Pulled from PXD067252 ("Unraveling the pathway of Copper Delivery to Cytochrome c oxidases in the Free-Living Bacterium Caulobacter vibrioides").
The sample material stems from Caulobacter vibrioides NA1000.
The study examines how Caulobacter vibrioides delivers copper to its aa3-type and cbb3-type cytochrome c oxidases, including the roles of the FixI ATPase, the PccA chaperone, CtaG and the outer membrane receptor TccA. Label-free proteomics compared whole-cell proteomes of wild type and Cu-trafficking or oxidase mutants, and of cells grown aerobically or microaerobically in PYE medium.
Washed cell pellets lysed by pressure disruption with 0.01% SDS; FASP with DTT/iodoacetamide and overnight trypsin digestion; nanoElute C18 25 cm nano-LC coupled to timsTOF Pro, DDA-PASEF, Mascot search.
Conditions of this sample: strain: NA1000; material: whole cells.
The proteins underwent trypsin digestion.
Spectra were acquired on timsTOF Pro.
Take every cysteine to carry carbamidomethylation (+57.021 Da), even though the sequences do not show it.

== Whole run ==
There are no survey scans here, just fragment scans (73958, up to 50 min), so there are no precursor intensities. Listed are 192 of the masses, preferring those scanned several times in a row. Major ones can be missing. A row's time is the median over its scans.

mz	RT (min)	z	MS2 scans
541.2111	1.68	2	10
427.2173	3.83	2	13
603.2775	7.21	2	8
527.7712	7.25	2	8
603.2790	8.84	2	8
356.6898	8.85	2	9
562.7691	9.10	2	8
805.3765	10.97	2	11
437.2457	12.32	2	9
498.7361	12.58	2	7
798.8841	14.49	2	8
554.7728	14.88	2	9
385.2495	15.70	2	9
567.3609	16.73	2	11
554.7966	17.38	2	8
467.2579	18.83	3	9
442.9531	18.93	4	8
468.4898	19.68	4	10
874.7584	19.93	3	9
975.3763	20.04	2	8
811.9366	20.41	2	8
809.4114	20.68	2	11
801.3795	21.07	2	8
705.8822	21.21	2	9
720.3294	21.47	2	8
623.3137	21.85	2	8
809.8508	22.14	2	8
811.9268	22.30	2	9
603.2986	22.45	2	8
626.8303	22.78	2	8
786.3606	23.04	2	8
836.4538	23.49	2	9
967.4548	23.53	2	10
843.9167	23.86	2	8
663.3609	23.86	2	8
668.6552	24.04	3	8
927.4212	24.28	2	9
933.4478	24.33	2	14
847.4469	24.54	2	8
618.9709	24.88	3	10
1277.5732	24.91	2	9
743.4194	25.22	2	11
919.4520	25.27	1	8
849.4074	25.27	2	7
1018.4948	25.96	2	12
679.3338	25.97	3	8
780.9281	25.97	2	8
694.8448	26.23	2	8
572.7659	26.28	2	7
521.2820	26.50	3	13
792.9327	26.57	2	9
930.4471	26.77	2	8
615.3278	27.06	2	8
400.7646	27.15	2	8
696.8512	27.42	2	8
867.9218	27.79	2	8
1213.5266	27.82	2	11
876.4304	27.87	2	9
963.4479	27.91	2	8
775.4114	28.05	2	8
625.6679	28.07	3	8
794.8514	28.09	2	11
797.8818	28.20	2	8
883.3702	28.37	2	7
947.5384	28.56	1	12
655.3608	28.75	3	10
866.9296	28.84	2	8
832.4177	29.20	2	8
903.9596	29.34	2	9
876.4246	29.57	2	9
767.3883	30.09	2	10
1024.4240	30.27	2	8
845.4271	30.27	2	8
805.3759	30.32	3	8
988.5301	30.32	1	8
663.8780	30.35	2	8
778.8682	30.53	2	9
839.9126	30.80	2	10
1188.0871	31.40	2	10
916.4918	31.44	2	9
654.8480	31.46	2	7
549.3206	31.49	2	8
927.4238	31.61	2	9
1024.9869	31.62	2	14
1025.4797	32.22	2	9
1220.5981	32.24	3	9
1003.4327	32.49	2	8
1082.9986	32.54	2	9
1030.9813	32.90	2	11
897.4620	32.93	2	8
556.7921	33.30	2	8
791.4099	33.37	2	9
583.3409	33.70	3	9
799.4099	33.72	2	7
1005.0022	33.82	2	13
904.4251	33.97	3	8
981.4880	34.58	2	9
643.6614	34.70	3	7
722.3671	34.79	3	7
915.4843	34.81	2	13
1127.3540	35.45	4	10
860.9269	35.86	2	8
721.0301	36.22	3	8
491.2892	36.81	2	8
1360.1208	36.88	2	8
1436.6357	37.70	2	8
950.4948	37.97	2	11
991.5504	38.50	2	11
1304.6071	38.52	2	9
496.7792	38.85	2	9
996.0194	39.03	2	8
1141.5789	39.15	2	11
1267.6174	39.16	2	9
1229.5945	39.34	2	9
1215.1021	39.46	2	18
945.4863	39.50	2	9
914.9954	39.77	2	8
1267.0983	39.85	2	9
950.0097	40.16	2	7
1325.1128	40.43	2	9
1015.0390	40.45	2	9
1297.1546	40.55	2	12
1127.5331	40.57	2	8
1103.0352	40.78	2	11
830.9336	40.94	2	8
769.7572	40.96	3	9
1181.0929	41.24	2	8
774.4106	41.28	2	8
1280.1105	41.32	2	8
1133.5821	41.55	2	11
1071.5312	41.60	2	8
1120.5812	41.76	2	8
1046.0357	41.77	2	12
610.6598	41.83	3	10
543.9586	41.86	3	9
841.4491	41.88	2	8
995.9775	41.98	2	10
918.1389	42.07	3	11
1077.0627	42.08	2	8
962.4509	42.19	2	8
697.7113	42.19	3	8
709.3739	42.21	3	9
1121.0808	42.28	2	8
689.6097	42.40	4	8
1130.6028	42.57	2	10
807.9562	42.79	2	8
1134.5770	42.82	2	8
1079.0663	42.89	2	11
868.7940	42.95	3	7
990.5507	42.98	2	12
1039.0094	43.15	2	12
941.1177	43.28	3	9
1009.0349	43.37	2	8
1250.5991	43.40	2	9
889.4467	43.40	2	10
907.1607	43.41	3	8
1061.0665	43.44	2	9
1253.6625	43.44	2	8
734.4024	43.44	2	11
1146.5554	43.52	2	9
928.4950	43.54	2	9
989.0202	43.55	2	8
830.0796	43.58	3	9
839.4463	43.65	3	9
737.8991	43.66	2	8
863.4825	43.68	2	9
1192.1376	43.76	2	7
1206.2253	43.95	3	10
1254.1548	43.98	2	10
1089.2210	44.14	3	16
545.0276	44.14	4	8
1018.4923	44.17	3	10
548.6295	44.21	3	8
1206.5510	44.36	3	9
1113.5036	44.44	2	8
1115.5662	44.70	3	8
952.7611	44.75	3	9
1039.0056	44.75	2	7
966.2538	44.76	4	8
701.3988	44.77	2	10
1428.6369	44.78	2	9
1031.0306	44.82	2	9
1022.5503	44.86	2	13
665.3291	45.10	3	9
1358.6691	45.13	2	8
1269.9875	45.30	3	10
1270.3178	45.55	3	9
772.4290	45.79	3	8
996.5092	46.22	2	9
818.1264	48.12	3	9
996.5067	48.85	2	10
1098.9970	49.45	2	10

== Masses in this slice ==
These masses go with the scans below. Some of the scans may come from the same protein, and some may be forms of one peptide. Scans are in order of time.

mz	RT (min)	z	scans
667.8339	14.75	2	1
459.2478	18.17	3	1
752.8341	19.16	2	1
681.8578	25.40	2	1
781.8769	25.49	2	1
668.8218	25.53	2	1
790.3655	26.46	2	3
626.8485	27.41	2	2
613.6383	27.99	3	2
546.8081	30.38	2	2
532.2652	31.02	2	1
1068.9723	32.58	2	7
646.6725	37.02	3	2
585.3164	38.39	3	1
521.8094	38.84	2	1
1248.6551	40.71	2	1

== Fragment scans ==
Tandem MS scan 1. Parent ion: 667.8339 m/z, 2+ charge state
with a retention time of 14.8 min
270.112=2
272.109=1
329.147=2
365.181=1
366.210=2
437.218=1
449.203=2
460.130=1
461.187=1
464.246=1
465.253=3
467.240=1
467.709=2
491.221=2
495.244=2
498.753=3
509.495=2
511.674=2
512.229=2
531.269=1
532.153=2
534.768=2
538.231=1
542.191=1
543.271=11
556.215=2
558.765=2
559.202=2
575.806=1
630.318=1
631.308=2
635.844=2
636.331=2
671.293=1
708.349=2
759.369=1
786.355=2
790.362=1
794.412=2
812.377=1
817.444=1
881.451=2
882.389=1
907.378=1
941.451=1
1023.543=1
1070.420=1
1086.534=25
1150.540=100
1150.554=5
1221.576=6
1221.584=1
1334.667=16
Ion assignments: y3+ (365.181), y4+ (464.246), int PGDSSD (559.202), y7+ (794.412), y8-CH4SO+ (817.444), y8+ (881.451), y11-CH4SO+ (1086.534), y11+ (1150.540), y12+ (1221.576), precursor+ (1334.667)
Top hit: IAPGDSSDKVM[+15.9949]AK
ID confidence: 0.99
Also possible: -
From: Carboxypeptidase S (CCNA_00773, A0A0H3C6J6)

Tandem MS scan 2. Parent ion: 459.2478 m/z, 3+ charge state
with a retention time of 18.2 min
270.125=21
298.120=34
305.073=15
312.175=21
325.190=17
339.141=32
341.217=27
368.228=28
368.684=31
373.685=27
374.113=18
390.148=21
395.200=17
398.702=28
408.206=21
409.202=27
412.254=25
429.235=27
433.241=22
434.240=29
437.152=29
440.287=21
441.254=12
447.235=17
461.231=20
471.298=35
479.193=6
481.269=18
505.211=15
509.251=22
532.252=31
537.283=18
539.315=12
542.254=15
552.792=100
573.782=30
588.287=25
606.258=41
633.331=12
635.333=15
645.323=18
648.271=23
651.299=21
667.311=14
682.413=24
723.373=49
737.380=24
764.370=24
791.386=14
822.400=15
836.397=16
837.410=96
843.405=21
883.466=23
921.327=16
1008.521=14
Ion assignments: int GGHS (339.141), y3+ (341.217), y4+ (412.254), y5-H2O+ (481.269), b12-H2O++ (509.251), b6+ (539.315), y12++ (552.792), y7+ (723.373), y9+ (837.410)
Top hit: VTAPAVGGHSSAPPK
ID confidence: 0.90
Also possible: -
From: Carboxypeptidase S (CCNA_00773, A0A0H3C6J6)

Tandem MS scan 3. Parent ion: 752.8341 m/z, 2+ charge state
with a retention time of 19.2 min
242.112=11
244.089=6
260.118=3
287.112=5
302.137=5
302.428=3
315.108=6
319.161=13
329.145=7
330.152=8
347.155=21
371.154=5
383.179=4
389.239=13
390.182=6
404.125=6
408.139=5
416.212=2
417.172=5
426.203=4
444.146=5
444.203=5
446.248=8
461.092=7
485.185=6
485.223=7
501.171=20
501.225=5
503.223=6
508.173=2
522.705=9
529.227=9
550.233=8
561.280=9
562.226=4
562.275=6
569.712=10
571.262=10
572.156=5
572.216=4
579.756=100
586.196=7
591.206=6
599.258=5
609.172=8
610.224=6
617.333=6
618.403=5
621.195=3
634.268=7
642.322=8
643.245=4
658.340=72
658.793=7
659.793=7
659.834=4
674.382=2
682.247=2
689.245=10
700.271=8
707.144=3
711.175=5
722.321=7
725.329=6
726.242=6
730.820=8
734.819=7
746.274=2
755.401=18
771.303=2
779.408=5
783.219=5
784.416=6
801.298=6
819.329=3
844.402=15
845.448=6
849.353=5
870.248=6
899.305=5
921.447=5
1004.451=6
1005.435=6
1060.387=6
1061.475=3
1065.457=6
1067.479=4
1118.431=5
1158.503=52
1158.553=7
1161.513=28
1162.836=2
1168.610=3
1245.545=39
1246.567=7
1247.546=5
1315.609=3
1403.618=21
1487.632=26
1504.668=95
Ion assignments: b3-H2O+ (242.112), a4+ (319.161), b4-H2O+ (329.145), b4+ (347.155), y3+ (389.239), int GCGE (404.125), a5+ (416.212), b5-H2O+ (426.203), b5+ (444.203), b6+ (501.225), y5+ (561.280), y11++ (579.756), b7-H2O+ (643.245), y6+ (658.340), y13++ (658.793), b8-H2O+ (700.271), y8+ (844.402), y9+ (1004.451), y10+ (1061.475), y11+ (1158.503), y12+ (1245.545), y14+ (1403.618)
Top hit: TSASPGCGEPN[+0.9840]GELK
ID confidence: 0.95
Also possible: -
From: Peptidoglycan-associated outer membrane lipoprotein (CCNA_00784, A0A0H3C7T2)

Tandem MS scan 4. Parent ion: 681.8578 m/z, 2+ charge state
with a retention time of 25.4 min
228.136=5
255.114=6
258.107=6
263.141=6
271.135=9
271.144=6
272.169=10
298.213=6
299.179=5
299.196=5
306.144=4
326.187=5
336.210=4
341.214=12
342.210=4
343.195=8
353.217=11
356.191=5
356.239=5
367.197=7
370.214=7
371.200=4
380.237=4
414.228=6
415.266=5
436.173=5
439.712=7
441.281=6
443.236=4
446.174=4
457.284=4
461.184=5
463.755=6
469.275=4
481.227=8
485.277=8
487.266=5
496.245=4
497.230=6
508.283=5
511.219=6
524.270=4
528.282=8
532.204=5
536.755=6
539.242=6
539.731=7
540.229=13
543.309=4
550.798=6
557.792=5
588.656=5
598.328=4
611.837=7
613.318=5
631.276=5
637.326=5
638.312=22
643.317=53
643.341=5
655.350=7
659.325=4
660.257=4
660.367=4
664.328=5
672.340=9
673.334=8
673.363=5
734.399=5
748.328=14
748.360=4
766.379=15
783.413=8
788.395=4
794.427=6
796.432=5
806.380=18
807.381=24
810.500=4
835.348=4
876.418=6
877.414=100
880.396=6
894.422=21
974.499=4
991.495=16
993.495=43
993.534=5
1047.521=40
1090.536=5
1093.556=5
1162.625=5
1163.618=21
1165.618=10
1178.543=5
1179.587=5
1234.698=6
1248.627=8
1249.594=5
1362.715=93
Ion assignments: int AAD (258.107), b3+ (271.144), b4+ (370.214), a5+ (441.281), b5+ (469.275), y4+ (496.245), y12-H2O++ (637.326), y6+ (638.312), precursor-NH3++ (673.334), y7-H2O+ (748.360), y7+ (766.379), b8+ (796.432), y8-H2O+ (876.418), y8-NH3+ (877.414), y8+ (894.422), y9+ (993.495), y11+ (1163.618), precursor+ (1362.715)
Top hit: AQAVVQQAADYAK
ID confidence: 0.99
Also possible: -
From: Peptidoglycan-associated outer membrane lipoprotein (CCNA_00784, A0A0H3C7T2)

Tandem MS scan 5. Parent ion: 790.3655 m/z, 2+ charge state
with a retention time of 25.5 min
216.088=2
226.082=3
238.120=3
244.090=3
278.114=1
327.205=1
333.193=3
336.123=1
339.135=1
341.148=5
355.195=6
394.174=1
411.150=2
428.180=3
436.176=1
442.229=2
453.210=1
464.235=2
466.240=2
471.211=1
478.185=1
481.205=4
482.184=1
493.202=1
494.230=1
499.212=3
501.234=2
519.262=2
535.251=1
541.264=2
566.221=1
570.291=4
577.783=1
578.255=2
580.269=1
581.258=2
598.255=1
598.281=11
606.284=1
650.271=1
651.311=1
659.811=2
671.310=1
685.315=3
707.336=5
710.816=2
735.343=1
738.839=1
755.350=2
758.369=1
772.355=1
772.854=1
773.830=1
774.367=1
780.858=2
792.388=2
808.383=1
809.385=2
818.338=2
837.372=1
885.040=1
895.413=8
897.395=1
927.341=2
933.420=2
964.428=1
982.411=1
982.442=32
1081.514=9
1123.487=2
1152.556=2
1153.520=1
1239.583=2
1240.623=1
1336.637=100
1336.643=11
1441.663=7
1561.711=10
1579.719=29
Ion assignments: b2-H2O+ (226.082), b2+ (244.090), y2+ (333.193), b3+ (341.148), int PSAV (355.195), b4-NH3+ (411.150), b4+ (428.180), int PSAVS (442.229), b5-H2O+ (481.205), b5-NH3+ (482.184), b5+ (499.212), y4+ (519.262), y10++ (541.264), a6+ (570.291), b6-H2O+ (580.269), b6-NH3+ (581.258), b6+ (598.281), y5+ (606.284), y13-H2O++ (659.811), b7+ (685.315), y6+ (707.336), b8+ (772.355), y7+ (808.383), y8+ (895.413), y9-H2O+ (964.428), y9+ (982.442), y10+ (1081.514), y11+ (1152.556), y12+ (1239.583), y13+ (1336.637), precursor+ (1579.719)
Top hit: NEPSAVSSTTSDAWK
ID confidence: 0.99
Also possible: -
From: Carboxypeptidase S (CCNA_00773, A0A0H3C6J6)

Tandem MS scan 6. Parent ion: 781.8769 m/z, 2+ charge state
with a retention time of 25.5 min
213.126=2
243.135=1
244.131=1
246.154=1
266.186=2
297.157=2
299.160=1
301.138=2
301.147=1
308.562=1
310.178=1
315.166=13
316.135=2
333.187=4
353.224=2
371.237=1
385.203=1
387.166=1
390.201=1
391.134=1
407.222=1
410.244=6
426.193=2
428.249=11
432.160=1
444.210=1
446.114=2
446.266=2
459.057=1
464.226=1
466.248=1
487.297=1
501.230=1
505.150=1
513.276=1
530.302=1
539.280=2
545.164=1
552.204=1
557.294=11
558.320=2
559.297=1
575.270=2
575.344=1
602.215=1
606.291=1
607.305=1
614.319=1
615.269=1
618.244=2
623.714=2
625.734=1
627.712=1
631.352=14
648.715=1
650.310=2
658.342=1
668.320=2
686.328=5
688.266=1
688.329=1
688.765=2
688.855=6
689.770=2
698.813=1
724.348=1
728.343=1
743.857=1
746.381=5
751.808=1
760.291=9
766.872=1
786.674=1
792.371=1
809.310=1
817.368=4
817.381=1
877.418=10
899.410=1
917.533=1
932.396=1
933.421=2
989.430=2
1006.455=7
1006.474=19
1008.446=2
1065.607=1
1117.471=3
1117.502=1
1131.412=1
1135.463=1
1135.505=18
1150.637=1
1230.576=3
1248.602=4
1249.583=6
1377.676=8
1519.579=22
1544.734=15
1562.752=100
Ion assignments: no assignments
Top hit: unassigned

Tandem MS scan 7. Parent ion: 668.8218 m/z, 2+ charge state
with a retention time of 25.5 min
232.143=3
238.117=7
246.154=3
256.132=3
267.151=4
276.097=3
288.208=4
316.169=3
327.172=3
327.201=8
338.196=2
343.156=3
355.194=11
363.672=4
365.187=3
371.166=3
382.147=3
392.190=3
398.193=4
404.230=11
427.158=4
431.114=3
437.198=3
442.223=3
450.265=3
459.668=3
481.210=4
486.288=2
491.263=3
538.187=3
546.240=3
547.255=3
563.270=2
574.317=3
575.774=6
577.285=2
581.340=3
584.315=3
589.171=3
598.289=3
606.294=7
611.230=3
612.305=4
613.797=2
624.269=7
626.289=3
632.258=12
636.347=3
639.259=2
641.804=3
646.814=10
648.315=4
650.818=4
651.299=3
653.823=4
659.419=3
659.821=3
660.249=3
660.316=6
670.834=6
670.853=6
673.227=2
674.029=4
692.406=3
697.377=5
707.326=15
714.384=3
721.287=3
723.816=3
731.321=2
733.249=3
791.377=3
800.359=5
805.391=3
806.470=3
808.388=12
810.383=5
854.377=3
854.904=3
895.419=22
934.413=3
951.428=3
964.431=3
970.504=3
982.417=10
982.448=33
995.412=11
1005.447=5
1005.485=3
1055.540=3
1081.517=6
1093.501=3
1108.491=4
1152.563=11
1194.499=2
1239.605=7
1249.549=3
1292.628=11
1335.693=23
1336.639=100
Against scan 5, the neutral mass is about 243.09 Da lighter. Recurring here: scan 5's y5+, y6+, y7+, y8+, y9+, y10+, y11+ and y12+. Shifted by that mass: that scan's b5+ to 256.132 (b3+ here), b6+ to 355.194 (b4+ here), b7+ to 442.223 (b5+ here).
Ion assignments: b3-H2O+ (238.117), b3+ (256.132), y2-NH3+ (316.169), a4+ (327.201), b4+ (355.194), y3+ (404.230), b5+ (442.223), y5+ (606.294), b7-H2O+ (612.305), precursor-H2O++ (659.821), precursor-NH3++ (660.316), y6+ (707.326), y7+ (808.388), y8+ (895.419), y9-H2O+ (964.431), y9+ (982.448), y10+ (1081.517), y11+ (1152.563), y12+ (1239.605), precursor+ (1336.639)
Top hit: PSAVSSTTSDAWK
ID confidence: 0.99
Also possible: -
From: Carboxypeptidase S (CCNA_00773, A0A0H3C6J6)

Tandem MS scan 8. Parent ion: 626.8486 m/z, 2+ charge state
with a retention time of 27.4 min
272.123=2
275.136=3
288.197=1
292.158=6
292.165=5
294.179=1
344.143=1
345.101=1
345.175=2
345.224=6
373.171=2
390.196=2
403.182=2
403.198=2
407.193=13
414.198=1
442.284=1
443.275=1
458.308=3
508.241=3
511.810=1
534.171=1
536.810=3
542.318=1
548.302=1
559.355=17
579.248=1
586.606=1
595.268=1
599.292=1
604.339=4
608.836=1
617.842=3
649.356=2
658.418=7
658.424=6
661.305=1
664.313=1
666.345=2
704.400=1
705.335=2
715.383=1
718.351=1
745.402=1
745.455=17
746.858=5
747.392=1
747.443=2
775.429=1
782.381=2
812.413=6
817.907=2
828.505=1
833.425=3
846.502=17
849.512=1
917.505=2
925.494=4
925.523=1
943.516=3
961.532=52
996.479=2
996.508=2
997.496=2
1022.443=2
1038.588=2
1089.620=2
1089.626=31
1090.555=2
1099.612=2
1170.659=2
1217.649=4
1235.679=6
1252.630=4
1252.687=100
Ion assignments: b2-NH3+ (275.136), b2+ (292.165), int KDT (345.175), y3+ (345.224), int DTSV (403.182), b3+ (407.193), y4+ (458.308), b4+ (508.241), y5+ (559.355), b5+ (595.268), precursor-H2O++ (617.842), y6+ (658.424), y7+ (745.455), y8+ (846.502), y9-H2O+ (943.516), y9+ (961.532), y10+ (1089.626), precursor+ (1252.687)
Top hit: YKDTSVTLGLR
ID confidence: 0.99
Also possible: -
From: Peptidoglycan-associated outer membrane lipoprotein (CCNA_00784, A0A0H3C7T2)

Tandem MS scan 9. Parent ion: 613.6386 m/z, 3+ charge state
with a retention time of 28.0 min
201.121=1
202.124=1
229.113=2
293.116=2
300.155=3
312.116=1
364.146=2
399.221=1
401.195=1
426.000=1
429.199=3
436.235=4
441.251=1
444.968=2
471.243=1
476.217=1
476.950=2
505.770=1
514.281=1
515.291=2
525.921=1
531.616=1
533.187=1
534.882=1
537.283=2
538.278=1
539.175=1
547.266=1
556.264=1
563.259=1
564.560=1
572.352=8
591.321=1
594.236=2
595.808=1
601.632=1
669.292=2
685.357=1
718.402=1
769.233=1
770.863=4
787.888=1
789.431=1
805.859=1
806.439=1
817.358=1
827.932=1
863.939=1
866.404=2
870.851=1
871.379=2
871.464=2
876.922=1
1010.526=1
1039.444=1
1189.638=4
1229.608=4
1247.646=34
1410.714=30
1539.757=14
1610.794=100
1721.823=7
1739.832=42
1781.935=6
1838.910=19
Ion assignments: a2+ (201.121), int EY (293.116), b3+ (300.155), b4+ (429.199), y8++ (436.235), b8-NH3++ (476.217), y9-NH3++ (505.770), y9++ (514.281), y5+ (572.352), y8+ (871.464), y11+ (1247.646), y12+ (1410.714), y13+ (1539.757), y14+ (1610.794), y15-H2O+ (1721.823), y15+ (1739.832), precursor+ (1838.910)
Top hit: VEAEYGYRPSDLQGVR
ID confidence: 0.99
Also possible: -
From: Peptidoglycan-associated outer membrane lipoprotein (CCNA_00784, A0A0H3C7T2)

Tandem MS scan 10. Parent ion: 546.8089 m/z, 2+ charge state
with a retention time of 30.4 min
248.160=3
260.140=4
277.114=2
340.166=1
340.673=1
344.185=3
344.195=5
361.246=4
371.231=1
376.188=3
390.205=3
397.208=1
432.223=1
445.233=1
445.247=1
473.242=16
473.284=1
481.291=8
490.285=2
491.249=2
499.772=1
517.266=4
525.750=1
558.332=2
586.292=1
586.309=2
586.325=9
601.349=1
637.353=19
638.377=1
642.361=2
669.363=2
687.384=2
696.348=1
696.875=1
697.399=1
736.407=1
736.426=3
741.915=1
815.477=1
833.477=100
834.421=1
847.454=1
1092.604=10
Ion assignments: y2+ (248.160), b2+ (260.140), b3-NH3+ (340.166), int PVF (344.195), y3+ (361.246), int VFE (376.188), int FEI (390.205), int PVFE (473.242), y8++ (481.291), y4+ (490.285), int FEIT (491.249), b5-NH3+ (586.309), int PVFEI (586.325), y5+ (637.353), y6+ (736.426), y7-H2O+ (815.477), y7+ (833.477)
Top hit: MKPVFEITK
ID confidence: 0.99
Also possible: -
From: 6-carboxy-5,6,7,8-tetrahydropterin synthase (CCNA_03260, A0A0H3CB73)

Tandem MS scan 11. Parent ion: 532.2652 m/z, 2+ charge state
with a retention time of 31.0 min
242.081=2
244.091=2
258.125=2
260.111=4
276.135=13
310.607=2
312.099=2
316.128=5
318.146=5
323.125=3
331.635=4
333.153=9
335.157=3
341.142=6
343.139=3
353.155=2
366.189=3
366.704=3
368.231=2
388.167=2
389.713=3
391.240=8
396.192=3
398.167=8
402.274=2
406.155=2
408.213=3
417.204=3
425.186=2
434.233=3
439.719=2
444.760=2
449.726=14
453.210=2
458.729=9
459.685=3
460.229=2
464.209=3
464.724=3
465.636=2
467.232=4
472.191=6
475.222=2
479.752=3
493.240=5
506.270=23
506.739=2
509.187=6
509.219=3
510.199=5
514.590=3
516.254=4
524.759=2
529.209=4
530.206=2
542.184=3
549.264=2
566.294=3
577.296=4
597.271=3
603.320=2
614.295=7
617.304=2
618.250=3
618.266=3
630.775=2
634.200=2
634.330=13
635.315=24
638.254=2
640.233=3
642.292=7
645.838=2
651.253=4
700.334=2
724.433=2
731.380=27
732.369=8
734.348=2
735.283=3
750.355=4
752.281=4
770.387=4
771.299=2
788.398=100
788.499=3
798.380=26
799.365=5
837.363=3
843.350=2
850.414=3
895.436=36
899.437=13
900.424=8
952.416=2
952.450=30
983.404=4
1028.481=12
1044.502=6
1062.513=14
Ion assignments: int GAD (244.091), b2-H2O+ (258.125), b2+ (276.135), b3-NH3+ (316.128), b3+ (333.153), y7++ (366.189), y3+ (391.240), y9-H2O++ (449.726), y9++ (458.729), y4+ (506.270), y5+ (577.296), y6-NH3+ (617.304), y6+ (634.330), y7+ (731.380), y8-H2O+ (770.387), y8+ (788.398), y9-NH3+ (899.437)
Top hit: FQGPGADMLK
ID confidence: 0.99
Also possible: -
From: Carboxypeptidase S (CCNA_00773, A0A0H3C6J6)

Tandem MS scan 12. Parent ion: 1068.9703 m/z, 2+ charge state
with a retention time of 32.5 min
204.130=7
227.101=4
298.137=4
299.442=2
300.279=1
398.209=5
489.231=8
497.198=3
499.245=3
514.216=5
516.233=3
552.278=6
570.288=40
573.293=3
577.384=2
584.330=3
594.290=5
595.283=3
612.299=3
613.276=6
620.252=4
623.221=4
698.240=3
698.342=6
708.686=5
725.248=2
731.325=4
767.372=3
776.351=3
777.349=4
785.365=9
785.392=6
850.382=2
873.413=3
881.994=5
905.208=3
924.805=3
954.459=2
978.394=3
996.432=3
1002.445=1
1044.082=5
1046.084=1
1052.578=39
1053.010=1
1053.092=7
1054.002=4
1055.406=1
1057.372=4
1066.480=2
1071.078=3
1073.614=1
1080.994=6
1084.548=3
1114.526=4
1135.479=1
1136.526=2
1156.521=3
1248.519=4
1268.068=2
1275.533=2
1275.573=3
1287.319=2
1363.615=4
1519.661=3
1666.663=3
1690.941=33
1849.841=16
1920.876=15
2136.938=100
Ion assignments: no assignments
Top hit: unassigned

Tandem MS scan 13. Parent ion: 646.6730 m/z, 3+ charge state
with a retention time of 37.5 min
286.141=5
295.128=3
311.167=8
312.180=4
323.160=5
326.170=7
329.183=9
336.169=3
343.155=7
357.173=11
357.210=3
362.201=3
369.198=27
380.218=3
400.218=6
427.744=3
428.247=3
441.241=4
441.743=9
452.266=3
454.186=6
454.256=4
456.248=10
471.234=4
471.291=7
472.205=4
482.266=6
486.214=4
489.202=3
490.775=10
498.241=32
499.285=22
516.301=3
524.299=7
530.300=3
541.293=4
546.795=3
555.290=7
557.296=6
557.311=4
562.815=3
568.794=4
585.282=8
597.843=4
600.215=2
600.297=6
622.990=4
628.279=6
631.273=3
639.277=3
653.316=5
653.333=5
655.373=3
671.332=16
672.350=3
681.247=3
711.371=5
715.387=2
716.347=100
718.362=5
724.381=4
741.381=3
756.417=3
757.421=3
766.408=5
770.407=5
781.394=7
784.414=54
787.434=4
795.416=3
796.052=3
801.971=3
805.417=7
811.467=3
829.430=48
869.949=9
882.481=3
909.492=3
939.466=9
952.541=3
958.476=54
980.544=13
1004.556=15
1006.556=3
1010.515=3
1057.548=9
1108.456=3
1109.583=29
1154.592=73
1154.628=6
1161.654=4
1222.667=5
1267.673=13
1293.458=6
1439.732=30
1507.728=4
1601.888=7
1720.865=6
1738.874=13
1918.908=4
Ion assignments: int GDL (286.141), b3-H2O+ (311.167), y2+ (312.180), y5++ (323.160), int DLP (326.170), b3+ (329.183), b7++ (336.169), y3+ (369.198), b4+ (400.218), int KEAV (428.247), b9++ (441.241), y8-NH3++ (471.234), a5+ (471.291), b5-NH3+ (482.266), b10++ (490.775), y4+ (498.241), b5+ (499.285), b11++ (555.290), y10-H2O++ (568.794), y5-NH3+ (628.279), b7-H2O+ (653.333), b7+ (671.332), y13-H2O++ (711.371), y6+ (716.347), b8-H2O+ (766.408), b8+ (784.414), y15++ (805.417), y7+ (829.430), y16++ (869.949), a10+ (952.541), y8+ (958.476), b10+ (980.544), y9+ (1057.548), b11+ (1109.583), y10+ (1154.592), b12+ (1222.667), y11+ (1267.673), y13+ (1439.732), y16-H2O+ (1720.865), y16+ (1738.874)
Top hit: AKEAVGDLPVELAFEGHR
ID confidence: 0.99
Also possible: -
From: Carboxypeptidase S (CCNA_00773, A0A0H3C6J6)

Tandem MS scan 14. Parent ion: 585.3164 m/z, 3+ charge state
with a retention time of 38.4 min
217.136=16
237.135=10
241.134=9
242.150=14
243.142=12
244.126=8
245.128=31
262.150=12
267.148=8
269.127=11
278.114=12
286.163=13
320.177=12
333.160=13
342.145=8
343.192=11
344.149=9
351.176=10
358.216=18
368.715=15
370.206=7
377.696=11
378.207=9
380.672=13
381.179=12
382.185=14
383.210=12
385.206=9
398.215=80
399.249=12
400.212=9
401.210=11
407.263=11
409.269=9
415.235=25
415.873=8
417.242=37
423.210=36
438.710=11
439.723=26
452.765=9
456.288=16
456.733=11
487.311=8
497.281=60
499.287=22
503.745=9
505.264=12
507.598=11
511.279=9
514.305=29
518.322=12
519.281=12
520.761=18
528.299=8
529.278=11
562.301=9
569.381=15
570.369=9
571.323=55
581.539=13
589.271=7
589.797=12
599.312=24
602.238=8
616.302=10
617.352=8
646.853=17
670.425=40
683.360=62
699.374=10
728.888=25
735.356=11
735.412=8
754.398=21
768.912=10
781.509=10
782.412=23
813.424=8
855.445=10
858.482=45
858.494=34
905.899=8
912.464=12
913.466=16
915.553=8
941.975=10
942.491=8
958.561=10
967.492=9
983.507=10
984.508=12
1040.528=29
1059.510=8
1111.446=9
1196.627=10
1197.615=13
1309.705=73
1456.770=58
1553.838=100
Ion assignments: y2-NH3+ (244.126), int VHN (351.176), y6++ (377.696), y3+ (398.215), int PFIG (415.235), y8++ (456.733), y4+ (497.281), int PFIGV (514.305), y10++ (520.761), int PFIGVG (571.323), y12-H2O++ (589.797), y5+ (683.360), y14++ (728.888), y6+ (754.398), y15-NH3++ (768.912), y7+ (855.445), y8+ (912.464), y9+ (983.507), y9+ 13C (984.508), y10+ (1040.528), y12+ (1196.627), y13+ (1309.705), y14+ (1456.770), y15+ (1553.838)
Top hit: LSPFIGVGAGTAWVHNK
ID confidence: 0.99
Also possible: -
From: Peptidoglycan-associated outer membrane lipoprotein (CCNA_00784, A0A0H3C7T2)

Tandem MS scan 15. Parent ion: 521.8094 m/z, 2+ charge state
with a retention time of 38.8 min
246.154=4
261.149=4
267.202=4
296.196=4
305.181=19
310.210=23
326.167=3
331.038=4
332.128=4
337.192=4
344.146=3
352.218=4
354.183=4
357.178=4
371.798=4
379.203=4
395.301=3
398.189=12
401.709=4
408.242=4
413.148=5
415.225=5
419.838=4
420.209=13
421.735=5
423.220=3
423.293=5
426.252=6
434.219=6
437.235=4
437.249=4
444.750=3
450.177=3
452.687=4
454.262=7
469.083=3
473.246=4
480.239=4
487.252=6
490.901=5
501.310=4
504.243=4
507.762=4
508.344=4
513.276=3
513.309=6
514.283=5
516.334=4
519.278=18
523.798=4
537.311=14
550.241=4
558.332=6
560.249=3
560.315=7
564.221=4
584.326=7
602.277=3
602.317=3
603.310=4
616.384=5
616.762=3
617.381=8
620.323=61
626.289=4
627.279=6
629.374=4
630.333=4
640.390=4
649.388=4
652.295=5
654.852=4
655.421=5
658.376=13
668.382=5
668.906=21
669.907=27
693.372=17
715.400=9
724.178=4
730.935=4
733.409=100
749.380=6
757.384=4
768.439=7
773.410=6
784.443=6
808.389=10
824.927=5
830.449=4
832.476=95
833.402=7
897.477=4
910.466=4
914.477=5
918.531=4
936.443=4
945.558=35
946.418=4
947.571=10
Ion assignments: y3+ (305.181), b3+ (310.210), a4+ (395.301), y4+ (420.209), b4+ (423.293), y5+ (519.278), y6-H2O+ (602.317), y6+ (620.323), y7-H2O+ (715.400), y7+ (733.409), y8+ (832.476), y9+ (945.558)
Top hit: PLVLTVDGTK
ID confidence: 0.99
Also possible: -
From: Carboxypeptidase S (CCNA_00773, A0A0H3C6J6)

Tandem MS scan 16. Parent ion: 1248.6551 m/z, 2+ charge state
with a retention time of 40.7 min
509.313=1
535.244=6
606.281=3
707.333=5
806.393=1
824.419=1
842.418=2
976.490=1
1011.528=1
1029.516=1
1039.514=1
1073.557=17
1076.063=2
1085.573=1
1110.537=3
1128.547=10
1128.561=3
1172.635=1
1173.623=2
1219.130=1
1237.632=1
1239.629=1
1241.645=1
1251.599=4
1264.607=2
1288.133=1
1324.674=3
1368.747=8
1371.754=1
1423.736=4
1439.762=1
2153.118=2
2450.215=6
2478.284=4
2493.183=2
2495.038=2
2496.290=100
Ion assignments: b6-H2O+ (509.313), y5+ (535.244), y6+ (606.281), y7+ (707.333), y8+ (806.393), b9-H2O+ (824.419), b9+ (842.418), y10+ (976.490), b11-H2O+ (1039.514), y11+ (1073.557), b12-H2O+ (1110.537), b12+ (1128.547), y12+ (1172.635), precursor-H2O++ (1239.629), b14+ (1324.674), y14+ (1368.747), b15+ (1423.736), y15+ (1439.762), precursor+ (2496.290)
Top hit: TLAGLAADESQAPVVPGLVTAGTDSR
ID confidence: 0.90
Also possible: -
From: Carboxypeptidase S (CCNA_00773, A0A0H3C6J6)

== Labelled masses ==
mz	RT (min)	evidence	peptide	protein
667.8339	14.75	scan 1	IAPGDSSDKVM[+15.9949]AK	Carboxypeptidase S (A0A0H3C6J6)
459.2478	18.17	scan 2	VTAPAVGGHSSAPPK	Carboxypeptidase S (A0A0H3C6J6)
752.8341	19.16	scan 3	TSASPGCGEPN[+0.9840]GELK	Peptidoglycan-associated outer membrane lipoprotein (A0A0H3C7T2)
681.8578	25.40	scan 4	AQAVVQQAADYAK	Peptidoglycan-associated outer membrane lipoprotein (A0A0H3C7T2)
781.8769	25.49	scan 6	unlabelled	-
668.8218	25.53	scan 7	PSAVSSTTSDAWK	Carboxypeptidase S (A0A0H3C6J6)
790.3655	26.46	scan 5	NEPSAVSSTTSDAWK	Carboxypeptidase S (A0A0H3C6J6)
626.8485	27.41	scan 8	YKDTSVTLGLR	Peptidoglycan-associated outer membrane lipoprotein (A0A0H3C7T2)
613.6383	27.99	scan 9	VEAEYGYRPSDLQGVR	Peptidoglycan-associated outer membrane lipoprotein (A0A0H3C7T2)
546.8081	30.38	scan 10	MKPVFEITK	6-carboxy-5,6,7,8-tetrahydropterin synthase (A0A0H3CB73)
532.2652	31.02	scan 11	FQGPGADMLK	Carboxypeptidase S (A0A0H3C6J6)
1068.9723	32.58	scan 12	unlabelled	-
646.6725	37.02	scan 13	AKEAVGDLPVELAFEGHR	Carboxypeptidase S (A0A0H3C6J6)
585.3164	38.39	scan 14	LSPFIGVGAGTAWVHNK	Peptidoglycan-associated outer membrane lipoprotein (A0A0H3C7T2)
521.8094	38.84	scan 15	PLVLTVDGTK	Carboxypeptidase S (A0A0H3C6J6)
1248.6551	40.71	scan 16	TLAGLAADESQAPVVPGLVTAGTDSR	Carboxypeptidase S (A0A0H3C6J6)

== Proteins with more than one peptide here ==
- Scans 1, 2, 5, 7, 11, 13, 15 and 16: 8 peptides of Carboxypeptidase S (CCNA_00773, A0A0H3C6J6). These scans cover residues 252-266, 290-299, 367-438 and 452-461 of its 492 residues.
- Scans 3, 4, 8, 9 and 14: 5 peptides of Peptidoglycan-associated outer membrane lipoprotein (CCNA_00784, A0A0H3C7T2). These scans cover residues 77-92, 112-126, 144-160, 243-253 and 315-327 of its 407 residues.